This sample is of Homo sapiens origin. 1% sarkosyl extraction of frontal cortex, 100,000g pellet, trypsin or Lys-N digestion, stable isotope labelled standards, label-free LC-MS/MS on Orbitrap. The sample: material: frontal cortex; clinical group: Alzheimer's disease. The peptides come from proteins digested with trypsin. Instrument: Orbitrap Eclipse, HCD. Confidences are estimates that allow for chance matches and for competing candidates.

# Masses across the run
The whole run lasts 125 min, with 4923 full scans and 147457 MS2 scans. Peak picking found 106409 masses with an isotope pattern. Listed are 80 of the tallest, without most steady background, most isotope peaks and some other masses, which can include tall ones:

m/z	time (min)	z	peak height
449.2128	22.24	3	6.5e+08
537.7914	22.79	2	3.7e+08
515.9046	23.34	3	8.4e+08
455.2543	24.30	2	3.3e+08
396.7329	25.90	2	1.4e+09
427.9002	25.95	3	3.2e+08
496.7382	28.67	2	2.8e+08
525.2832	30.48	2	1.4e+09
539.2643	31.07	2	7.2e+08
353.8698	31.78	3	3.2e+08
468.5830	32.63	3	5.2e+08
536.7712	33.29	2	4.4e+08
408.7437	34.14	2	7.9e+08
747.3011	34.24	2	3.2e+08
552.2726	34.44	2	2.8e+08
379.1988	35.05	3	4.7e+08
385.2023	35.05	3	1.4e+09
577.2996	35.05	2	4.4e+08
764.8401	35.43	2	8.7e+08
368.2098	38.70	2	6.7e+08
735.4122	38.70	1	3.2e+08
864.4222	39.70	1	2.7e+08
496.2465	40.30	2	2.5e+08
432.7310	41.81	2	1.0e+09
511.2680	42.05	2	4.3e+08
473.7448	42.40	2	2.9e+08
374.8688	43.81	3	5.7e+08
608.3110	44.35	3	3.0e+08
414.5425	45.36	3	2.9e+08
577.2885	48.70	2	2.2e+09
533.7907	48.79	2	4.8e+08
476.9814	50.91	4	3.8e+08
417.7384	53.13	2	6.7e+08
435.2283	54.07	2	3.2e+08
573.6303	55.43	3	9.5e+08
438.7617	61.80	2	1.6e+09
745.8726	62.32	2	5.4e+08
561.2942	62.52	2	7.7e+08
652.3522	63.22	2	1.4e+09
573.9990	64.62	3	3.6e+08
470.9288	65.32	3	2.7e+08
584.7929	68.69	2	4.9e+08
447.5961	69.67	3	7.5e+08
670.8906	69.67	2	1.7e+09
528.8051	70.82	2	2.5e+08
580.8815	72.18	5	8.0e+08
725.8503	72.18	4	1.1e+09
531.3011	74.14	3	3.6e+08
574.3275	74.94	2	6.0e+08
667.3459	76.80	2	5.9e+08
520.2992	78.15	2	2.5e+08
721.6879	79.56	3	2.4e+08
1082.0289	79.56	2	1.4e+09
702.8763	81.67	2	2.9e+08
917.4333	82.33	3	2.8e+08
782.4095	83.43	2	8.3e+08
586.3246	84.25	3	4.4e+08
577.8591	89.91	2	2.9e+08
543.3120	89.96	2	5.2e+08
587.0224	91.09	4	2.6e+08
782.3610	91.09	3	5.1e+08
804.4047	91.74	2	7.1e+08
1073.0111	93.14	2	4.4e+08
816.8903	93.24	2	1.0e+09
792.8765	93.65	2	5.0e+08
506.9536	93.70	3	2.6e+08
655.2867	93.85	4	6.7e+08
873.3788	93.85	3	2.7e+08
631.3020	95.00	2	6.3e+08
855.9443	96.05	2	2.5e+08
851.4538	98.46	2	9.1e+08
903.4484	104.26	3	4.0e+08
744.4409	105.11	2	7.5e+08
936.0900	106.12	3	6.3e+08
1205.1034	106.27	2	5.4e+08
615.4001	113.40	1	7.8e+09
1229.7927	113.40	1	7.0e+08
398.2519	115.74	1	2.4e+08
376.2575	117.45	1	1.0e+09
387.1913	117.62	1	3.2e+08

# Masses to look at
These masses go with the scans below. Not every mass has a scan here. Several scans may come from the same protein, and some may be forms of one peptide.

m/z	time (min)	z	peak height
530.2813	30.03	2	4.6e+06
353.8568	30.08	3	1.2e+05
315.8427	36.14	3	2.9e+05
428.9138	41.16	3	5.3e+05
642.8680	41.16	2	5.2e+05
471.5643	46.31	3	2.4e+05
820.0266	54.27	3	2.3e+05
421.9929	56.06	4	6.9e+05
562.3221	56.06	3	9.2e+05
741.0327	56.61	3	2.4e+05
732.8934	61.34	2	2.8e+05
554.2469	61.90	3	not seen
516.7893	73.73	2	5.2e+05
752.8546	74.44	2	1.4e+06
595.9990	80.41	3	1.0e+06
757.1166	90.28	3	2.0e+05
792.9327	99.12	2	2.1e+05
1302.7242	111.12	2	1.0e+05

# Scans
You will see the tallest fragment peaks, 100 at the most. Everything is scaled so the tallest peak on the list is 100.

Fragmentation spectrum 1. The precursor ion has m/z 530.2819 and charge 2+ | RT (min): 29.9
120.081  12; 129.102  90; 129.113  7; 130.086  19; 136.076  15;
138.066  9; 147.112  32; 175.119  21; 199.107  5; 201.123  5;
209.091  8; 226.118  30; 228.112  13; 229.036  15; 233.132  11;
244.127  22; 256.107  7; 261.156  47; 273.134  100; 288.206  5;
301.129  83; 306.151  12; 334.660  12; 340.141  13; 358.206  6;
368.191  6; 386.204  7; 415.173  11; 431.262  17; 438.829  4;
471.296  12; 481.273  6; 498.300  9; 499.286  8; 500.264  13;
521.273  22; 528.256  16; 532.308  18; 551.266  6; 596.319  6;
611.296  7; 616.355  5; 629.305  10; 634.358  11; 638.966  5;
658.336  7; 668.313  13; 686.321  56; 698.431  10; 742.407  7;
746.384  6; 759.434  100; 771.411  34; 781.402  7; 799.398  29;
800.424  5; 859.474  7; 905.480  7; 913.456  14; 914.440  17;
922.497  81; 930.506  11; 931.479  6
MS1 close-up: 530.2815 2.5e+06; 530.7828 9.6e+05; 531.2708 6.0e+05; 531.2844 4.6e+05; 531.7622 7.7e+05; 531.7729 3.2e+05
Sequence: HYGGLTGLNK [99%]
Marked peaks: 147.112 = y1 +K | 261.156 = y2 +N | 431.262 = y4 +GL | 532.308 = y5 +T | 759.434 = y8 +GGL | 922.497 = y9 +Y | 301.129 = b2 +HY | 415.173 = b4 +GG | 528.256 = b5 +L | 629.305 = b6 +T | 686.321 = b7 +G | 913.456 = b9 +LN | 129.102 = y1-H2O | 130.086 = y1-NH3 | 244.127 = y2-NH3 | 742.407 = y8-NH3 | 905.480 = y9-NH3 | 340.141 = b3-H2O | 611.296 = b6-H2O | 306.151 = b6-H2O++ | 668.313 = b7-H2O | 334.660 = b7-H2O++ | 781.402 = b8-H2O | 273.134 = a2 | 500.264 = a5 | 521.273 = prec-H2O++ | 386.204 = internal TGLN | 136.076 = Imm-Y

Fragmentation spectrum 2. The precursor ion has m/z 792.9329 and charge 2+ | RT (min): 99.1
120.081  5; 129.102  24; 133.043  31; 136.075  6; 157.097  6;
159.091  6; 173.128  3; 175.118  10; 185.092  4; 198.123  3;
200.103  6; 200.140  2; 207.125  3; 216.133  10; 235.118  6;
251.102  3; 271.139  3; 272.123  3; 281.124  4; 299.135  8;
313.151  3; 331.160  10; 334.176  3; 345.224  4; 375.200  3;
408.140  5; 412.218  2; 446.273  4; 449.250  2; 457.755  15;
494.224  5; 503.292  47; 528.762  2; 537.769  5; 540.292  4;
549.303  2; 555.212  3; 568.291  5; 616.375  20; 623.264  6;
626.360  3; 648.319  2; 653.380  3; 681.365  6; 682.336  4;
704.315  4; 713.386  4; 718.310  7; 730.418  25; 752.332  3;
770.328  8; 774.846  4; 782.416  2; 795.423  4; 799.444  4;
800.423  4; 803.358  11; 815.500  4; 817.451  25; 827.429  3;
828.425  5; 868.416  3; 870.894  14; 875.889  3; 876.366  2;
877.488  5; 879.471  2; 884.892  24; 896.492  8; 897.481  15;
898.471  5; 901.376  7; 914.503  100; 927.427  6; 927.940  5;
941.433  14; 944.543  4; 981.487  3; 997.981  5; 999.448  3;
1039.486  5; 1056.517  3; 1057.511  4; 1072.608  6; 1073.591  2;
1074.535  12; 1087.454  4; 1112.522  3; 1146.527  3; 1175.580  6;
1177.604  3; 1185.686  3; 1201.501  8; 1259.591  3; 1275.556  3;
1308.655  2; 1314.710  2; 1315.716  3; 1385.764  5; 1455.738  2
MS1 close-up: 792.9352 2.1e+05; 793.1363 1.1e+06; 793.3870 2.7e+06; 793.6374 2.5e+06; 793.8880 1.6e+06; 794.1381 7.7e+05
Sequence: AQAELQELLTIAER [90%]
Marked peaks: 175.118 = y1 +R | 375.200 = y3 +AE | 815.500 = y7 | 944.543 = y8 +E | 1072.608 = y9 +Q | 1185.686 = y10 +L | 1385.764 = y12 +AE | 200.103 = b2 +AQ | 271.139 = b3 +A
Further peaks fit a co-eluting peptide: SKDYEFMWNPHLGYILTC(cam)PSNLGTGLR (4+), giving 216.133 = b2 | 331.160 = b3 | 345.224 = y3 | 446.273 = y4 | 494.224 = b4 | 503.292 = y5 | 616.375 = y6 | 623.264 = b5 | 730.418 = y7 | 817.451 = y8 | 901.376 = b7 | 914.503 = y9 | 1074.535 = y10 | 1087.454 = b8 | 1175.580 = y11 | 1201.501 = b9

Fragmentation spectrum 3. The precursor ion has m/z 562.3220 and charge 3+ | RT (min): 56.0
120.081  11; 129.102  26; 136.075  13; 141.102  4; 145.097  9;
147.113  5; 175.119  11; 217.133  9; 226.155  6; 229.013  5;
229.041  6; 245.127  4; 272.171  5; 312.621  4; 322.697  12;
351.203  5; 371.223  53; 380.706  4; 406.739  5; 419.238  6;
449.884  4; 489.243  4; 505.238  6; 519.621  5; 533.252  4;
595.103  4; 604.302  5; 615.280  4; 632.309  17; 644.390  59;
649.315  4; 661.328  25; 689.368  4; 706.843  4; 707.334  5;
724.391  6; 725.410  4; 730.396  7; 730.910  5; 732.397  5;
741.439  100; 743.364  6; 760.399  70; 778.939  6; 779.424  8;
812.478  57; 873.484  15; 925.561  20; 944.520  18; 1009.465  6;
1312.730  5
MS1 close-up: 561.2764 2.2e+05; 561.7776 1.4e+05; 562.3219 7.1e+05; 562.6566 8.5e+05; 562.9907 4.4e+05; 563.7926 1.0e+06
Sequence: KPFSSNVIAPPKFPR [99%]
Marked peaks: 175.119 = y1 +R | 272.171 = y2 +P | 419.238 = y3 +F | 644.390 = y5 +PK | 322.697 = y5++ | 741.439 = y6 +P | 371.223 = y6++ | 812.478 = y7 +A | 406.739 = y7++ | 925.561 = y8 +I | 1312.730 = y12 | 730.396 = y13++ +F | 778.939 = y14++ +P | 519.621 = y14+++ | 226.155 = b2 +KP | 661.328 = b6 | 760.399 = b7 +V | 380.706 = b7++ | 873.484 = b8 +I | 944.520 = b9 +A | 743.364 = b7-NH3 | 732.397 = a7 | 217.133 = internal PF-CO | 245.127 = internal PF | 120.081 = Imm-F

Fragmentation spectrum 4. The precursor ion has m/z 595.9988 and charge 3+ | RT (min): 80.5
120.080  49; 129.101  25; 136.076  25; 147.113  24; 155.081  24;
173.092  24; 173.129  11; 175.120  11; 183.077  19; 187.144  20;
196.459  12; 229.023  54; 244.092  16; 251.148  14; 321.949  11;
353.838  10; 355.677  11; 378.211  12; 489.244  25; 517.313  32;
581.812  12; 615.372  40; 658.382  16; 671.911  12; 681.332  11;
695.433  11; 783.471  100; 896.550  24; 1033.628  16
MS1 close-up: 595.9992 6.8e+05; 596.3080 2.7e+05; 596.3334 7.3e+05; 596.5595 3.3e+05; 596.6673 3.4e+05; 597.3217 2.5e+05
Sequence: EAENIPVHLPNIQALK [90%]
Marked peaks: 147.113 = y1 +K | 783.471 = y7 | 896.550 = y8 +L | 1033.628 = y9 +H | 517.313 = y9++ | 615.372 = y11++ +PV | 671.911 = y12++ +I | 129.101 = y1-H2O | 183.077 = b2-H2O | 173.092 = a2 | 244.092 = internal EN | 251.148 = internal HL

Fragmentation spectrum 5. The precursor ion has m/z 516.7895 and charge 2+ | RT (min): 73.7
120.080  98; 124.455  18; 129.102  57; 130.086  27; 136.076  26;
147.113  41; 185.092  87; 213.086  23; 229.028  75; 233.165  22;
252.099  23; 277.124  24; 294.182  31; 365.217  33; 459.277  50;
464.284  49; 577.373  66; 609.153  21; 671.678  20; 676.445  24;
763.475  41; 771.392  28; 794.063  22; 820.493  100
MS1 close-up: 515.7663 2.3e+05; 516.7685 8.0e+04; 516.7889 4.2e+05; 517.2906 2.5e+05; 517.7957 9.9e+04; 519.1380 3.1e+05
Sequence: DPGSVIVAFK [99%]
Marked peaks: 147.113 = y1 +K | 294.182 = y2 +F | 365.217 = y3 +A | 464.284 = y4 +V | 577.373 = y5 +I | 676.445 = y6 +V | 763.475 = y7 +S | 820.493 = y8 +G | 459.277 = y9++ +P | 213.086 = b2 +DP | 129.102 = y1-H2O | 130.086 = y1-NH3 | 252.099 = b3-H2O | 185.092 = a2 | 120.080 = Imm-F

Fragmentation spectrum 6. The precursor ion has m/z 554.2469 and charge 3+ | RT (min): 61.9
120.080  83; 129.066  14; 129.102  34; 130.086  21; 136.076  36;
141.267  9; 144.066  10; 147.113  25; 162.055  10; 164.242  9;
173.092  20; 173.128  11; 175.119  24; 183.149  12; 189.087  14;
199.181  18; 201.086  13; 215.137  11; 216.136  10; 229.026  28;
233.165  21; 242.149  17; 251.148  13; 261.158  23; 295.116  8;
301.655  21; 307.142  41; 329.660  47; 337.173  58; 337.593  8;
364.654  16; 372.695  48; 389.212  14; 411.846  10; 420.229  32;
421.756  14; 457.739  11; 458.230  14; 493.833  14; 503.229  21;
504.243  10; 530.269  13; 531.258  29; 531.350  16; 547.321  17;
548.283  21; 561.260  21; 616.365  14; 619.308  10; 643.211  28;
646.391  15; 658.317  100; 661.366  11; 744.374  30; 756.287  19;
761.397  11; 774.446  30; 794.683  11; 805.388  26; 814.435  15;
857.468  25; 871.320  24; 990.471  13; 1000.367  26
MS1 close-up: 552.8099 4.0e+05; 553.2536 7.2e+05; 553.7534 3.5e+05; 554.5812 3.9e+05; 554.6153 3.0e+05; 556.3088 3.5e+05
Sequence: DTC(cam)HELDELQLC(cam)K [99%]
Marked peaks: 147.113 = y1 +K | 307.142 = y2 +C(cam) | 420.229 = y3 +L | 548.283 = y4 +Q | 661.366 = y5 +L | 643.211 = b5 | 756.287 = b6 +L | 871.320 = b7 +D | 1000.367 = b8 +E | 129.102 = y1-H2O | 130.086 = y1-NH3 | 530.269 = y4-H2O | 531.258 = y4-NH3 | 189.087 = a2
Further peaks fit a co-eluting peptide: HLDHVAALFPGDVDR (3+), giving 175.119 = y1 | 251.148 = b2 | 389.212 = y3 | 561.260 = y5 | 658.317 = y6 | 744.374 = b7

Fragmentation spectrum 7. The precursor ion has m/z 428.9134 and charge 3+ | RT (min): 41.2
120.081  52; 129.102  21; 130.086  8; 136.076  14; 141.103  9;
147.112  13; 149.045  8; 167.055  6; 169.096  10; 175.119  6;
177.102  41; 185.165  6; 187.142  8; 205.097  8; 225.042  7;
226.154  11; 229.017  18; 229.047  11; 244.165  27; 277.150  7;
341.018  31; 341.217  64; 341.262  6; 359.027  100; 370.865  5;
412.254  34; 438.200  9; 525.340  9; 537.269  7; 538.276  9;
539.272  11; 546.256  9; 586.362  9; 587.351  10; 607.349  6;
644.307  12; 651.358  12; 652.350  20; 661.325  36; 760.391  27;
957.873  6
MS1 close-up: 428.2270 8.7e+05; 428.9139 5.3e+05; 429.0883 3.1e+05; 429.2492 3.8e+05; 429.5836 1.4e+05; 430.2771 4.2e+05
Compared with scan 3, this peptide measures about 400.23 Da lighter. Recurring here: that scan's b2, b6 and b7. Shifted by that mass: that scan's y5 to 244.165 (y2 here), y6 to 341.217 (y3 here), y7 to 412.254 (y4 here), y8 to 525.340 (y5 here).
Sequence: KPFSSNVIAPPK [99%]
Marked peaks: 147.112 = y1 +K | 244.165 = y2 +P | 341.217 = y3 +P | 412.254 = y4 +A | 525.340 = y5 +I | 226.154 = b2 +KP | 661.325 = b6 | 760.391 = b7 +V | 129.102 = y1-H2O | 130.086 = y1-NH3 | 644.307 = b6-NH3 | 141.103 = internal AP-CO | 169.096 = internal AP | 120.081 = Imm-F

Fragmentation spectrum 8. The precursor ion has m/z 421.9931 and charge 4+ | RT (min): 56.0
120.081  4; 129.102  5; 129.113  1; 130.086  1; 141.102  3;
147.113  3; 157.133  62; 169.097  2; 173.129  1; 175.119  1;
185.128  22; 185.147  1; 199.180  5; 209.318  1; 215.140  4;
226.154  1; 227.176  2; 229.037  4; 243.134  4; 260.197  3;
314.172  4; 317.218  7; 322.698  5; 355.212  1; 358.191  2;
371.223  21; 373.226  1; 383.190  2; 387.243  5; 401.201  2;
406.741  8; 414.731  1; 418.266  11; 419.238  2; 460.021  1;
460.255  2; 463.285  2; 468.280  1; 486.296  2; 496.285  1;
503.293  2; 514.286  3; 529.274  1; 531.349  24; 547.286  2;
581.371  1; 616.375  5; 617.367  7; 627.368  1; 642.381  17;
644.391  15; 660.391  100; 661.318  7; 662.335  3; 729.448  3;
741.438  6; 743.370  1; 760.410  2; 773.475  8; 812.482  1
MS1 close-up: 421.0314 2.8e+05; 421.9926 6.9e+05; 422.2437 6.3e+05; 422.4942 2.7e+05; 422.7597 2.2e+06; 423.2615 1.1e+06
The same neutral mass as scan 3, in a different charge state and at about the same time. Recurring here: that scan's y1, y3, y5, y5++, y6, y6++, y7 and y7++.
Sequence: KPFSSNVIAPPKFPR [99%]
Marked peaks: 175.119 = y1 +R | 419.238 = y3 +FP | 644.391 = y5 +PK | 322.698 = y5++ | 741.438 = y6 +P | 371.223 = y6++ | 812.482 = y7 +A | 406.741 = y7++ | 463.285 = y8++ +I | 226.154 = b2 +KP | 373.226 = b3 +F | 460.255 = b4 +S | 547.286 = b5 +S | 661.318 = b6 +N | 760.410 = b7 +V | 627.368 = y5-NH3 | 355.212 = b3-H2O | 529.274 = b5-H2O | 743.370 = b7-NH3 | 120.081 = Imm-F | 129.113 = Imm-R

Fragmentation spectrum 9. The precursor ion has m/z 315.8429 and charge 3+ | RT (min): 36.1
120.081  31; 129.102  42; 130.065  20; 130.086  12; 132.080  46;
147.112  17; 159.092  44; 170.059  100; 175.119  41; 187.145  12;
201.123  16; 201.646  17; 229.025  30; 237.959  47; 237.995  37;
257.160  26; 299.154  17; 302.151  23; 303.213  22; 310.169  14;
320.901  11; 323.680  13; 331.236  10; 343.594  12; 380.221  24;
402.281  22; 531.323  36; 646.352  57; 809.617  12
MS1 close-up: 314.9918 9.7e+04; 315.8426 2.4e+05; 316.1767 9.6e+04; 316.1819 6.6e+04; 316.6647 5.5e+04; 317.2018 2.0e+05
Sequence: WLDEVKR [99%]
Marked peaks: 175.119 = y1 +R | 303.213 = y2 +K | 402.281 = y3 +V | 201.646 = y3++ | 531.323 = y4 +E | 646.352 = y5 +D | 323.680 = y5++ | 380.221 = y6++ +L | 257.160 = y4-H2O++ | 310.169 = prec-NH3+++ | 159.092 = Imm-W

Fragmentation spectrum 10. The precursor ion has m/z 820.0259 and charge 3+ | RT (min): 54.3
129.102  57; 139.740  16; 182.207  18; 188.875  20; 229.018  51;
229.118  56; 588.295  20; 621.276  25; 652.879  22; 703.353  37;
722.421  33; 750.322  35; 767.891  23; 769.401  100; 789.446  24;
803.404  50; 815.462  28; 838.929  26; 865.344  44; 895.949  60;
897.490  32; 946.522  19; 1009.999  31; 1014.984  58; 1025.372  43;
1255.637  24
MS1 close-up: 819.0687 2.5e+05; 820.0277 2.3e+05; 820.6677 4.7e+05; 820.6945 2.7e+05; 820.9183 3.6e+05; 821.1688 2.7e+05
Sequence: VEVKPYVLDDQM(ox)C(cam)DEC(cam)QGTR [90%]
Marked peaks: 621.276 = y5 | 750.322 = y6 +E | 865.344 = y7 +D | 1025.372 = y8 +C(cam) | 229.118 = b2 +VE | 815.462 = b7

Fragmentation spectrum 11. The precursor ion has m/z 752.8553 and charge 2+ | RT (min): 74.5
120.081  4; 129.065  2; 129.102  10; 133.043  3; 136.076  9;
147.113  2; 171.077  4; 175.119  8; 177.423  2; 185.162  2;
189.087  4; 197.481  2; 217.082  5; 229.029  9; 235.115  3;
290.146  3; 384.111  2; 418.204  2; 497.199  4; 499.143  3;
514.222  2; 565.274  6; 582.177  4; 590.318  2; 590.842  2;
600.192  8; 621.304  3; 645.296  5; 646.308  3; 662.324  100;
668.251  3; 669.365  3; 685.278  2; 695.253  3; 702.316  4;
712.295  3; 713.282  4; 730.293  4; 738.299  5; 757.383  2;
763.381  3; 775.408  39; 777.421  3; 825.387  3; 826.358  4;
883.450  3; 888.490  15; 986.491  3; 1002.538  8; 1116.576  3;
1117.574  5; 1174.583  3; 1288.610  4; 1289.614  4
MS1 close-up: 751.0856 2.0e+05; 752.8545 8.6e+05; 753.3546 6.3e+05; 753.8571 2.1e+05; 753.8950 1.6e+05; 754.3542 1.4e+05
Sequence: TDNGN(deam)NLLPFQDR [50%]; else TDN(deam)GNNLLPFQDR [40%]
The doubt is over which residue is modified.
Marked peaks (best match): 175.119 = y1 +R | 290.146 = y2 +D | 418.204 = y3 +Q | 565.274 = y4 +F | 662.324 = y5 +P | 775.408 = y6 +L | 888.490 = y7 +L | 1002.538 = y8 +N | 1117.574 = y9 +N(deam) | 1174.583 = y10 +G | 1288.610 = y11 +N | 217.082 = b2 +TD | 730.293 = b7 | 645.296 = y5-NH3 | 600.192 = b6-NH3 | 712.295 = b7-H2O | 713.282 = b7-NH3 | 826.358 = b8-NH3 | 189.087 = a2 | 120.081 = Imm-F | 1289.614 = y11 M+1

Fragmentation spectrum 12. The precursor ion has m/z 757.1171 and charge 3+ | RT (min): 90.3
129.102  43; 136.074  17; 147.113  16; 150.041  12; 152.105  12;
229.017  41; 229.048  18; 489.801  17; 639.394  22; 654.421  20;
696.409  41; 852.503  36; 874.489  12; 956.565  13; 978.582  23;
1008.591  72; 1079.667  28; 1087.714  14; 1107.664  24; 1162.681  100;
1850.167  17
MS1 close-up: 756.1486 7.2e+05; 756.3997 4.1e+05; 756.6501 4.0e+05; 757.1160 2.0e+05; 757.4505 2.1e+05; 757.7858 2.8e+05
Sequence: RAVGVGVGVGVGVPSPLNPISPLK [90%]
Marked peaks: 147.113 = y1 +K | 654.421 = y6 | 978.582 = y9 +PLN | 489.801 = y9++ | 1162.681 = y11 +PS | 639.394 = b7 | 696.409 = b8 +G | 852.503 = b10 +VG | 1008.591 = b12 +VG | 1107.664 = b13 +V | 129.102 = y1-H2O | 1079.667 = a13

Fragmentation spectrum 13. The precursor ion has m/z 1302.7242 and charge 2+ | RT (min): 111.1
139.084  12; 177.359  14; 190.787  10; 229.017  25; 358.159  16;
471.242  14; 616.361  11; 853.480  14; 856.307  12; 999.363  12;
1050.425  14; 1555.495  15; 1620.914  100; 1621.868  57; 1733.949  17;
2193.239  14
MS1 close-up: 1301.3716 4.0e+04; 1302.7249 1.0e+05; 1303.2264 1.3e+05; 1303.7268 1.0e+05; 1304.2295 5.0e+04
Sequence: DLELLSSLLPQLTGPVLELPEATR [60%]
Marked peaks: 1620.914 = y15 | 1733.949 = y16 +L | 358.159 = b3 +DLE | 471.242 = b4 +L | 853.480 = b8-H2O

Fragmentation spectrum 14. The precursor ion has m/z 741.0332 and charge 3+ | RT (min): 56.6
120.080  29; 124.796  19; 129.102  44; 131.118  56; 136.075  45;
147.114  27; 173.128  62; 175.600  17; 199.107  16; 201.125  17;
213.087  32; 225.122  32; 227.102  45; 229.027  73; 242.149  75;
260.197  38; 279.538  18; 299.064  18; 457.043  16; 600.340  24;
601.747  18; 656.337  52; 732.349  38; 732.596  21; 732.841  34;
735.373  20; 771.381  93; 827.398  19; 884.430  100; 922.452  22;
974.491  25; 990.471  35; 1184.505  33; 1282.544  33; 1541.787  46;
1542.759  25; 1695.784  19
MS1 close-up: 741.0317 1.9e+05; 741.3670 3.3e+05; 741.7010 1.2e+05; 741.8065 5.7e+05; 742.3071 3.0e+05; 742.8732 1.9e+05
Sequence: LQPDPEPTEEDIEKNPELK [90%]
Marked peaks: 147.114 = y1 +K | 260.197 = y2 +L | 600.340 = y5 +NPE | 1541.787 = y13 | 771.381 = y13++ | 884.430 = y15++ +PE | 990.471 = y17++ +PD | 242.149 = b2 +LQ | 129.102 = y1-H2O | 827.398 = y14-NH3++ | 225.122 = b2-NH3

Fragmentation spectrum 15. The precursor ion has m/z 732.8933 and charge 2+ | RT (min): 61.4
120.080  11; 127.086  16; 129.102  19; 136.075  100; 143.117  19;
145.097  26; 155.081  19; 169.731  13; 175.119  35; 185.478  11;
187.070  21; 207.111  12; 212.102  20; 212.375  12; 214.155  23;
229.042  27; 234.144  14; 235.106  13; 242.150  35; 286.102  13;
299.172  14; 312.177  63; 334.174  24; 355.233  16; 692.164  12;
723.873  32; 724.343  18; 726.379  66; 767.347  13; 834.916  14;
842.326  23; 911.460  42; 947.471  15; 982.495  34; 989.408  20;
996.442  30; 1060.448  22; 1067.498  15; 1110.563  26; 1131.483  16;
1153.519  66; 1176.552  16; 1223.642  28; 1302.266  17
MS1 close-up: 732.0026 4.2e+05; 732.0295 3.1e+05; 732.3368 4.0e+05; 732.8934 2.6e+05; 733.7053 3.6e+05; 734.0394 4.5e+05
Sequence: QLLQAGQPPDLER [99%]
Marked peaks: 175.119 = y1 +R | 726.379 = y6 | 911.460 = y8 +GQ | 982.495 = y9 +A | 1110.563 = y10 +Q | 1223.642 = y11 +L | 242.150 = b2 +QL | 355.233 = b3 +L | 214.155 = a2

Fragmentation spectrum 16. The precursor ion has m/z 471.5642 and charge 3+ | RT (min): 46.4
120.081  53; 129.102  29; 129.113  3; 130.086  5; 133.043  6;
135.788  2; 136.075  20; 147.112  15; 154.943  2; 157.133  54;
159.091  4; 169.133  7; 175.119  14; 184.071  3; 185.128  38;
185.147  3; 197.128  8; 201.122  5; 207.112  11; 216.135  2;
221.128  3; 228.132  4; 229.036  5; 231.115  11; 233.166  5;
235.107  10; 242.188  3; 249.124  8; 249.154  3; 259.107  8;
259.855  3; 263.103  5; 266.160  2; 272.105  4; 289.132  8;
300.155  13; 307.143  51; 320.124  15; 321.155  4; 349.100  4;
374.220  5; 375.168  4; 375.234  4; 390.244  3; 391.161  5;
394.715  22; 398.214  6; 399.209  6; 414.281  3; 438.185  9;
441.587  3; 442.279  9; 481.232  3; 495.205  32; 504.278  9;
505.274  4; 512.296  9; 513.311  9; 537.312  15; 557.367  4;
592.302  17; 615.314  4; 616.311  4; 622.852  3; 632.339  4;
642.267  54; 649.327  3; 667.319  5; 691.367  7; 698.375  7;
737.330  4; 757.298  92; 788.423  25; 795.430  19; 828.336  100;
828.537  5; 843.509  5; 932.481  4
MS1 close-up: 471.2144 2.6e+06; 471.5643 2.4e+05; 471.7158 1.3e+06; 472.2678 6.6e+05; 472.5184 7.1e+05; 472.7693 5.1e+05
Sequence: EFGSGFPVSDSKR [99%]
Marked peaks: 175.119 = y1 +R | 390.244 = y3 +SK | 505.274 = y4 +D | 592.302 = y5 +S | 691.367 = y6 +V | 788.423 = y7 +P | 394.715 = y7++ | 259.107 = b2-H2O | 249.124 = a2 | 120.081 = Imm-F | 129.113 = Imm-R
Further peaks fit a co-eluting peptide: IADFGMC(cam)K (2+), giving 147.112 = y1 | 185.128 = b2 | 300.155 = b3 | 307.143 = y2 | 438.185 = y3 | 495.205 = y4 | 642.267 = y5 | 757.298 = y6 | 828.336 = y7

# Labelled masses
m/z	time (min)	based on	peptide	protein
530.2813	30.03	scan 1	HYGGLTGLNK	PGAM1 (or a close relative)
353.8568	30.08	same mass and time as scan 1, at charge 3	HYGGLTGLNK	PGAM1 (or a close relative)
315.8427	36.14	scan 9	WLDEVKR	KDM5C
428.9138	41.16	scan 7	KPFSSNVIAPPK	CPEB3
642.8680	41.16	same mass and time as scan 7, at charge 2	KPFSSNVIAPPK	CPEB3
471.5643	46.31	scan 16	EFGSGFPVSDSKR	KDM5C
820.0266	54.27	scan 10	VEVKPYVLDDQM(ox)C(cam)DEC(cam)QGTR	CPEB3
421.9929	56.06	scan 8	KPFSSNVIAPPKFPR	CPEB3
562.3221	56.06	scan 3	KPFSSNVIAPPKFPR	CPEB3
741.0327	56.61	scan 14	LQPDPEPTEEDIEKNPELK	KDM5C
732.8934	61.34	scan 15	QLLQAGQPPDLER	KDM5C
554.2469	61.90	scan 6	DTC(cam)HELDELQLC(cam)K	ZMYND11
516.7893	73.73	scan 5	DPGSVIVAFK	KDM5C (or a close relative)
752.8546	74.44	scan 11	TDNGN(deam)NLLPFQDR (site uncertain)	CPEB3
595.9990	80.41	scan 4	EAENIPVHLPNIQALK	KDM5C
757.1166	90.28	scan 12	RAVGVGVGVGVGVPSPLNPISPLK	CPEB3
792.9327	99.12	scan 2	AQAELQELLTIAER	KDM5C
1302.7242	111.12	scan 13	DLELLSSLLPQLTGPVLELPEATR (uncertain)	KDM5C, if the peptide is right

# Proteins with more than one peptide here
- Scans 2, 4, 5, 9, 14, 15 and 16: 7 peptides of Lysine-specific demethylase 5C (KDM5C, P41229). These scans cover residues 216-234, 448-460, 930-936, 969-982, 1008-1023, 1142-1151 and 1421-1433 of its 1560 residues. 1 of the peptides could also come from a close relative. Scan 13 may belong here too.
- Scans 3, 7, 8, 10, 11 and 12: 5 peptides of Cytoplasmic polyadenylation element-binding protein 3 (CPEB3, Q8NE35). These scans cover residues 270-308, 325-337 and 624-643 of its 698 residues.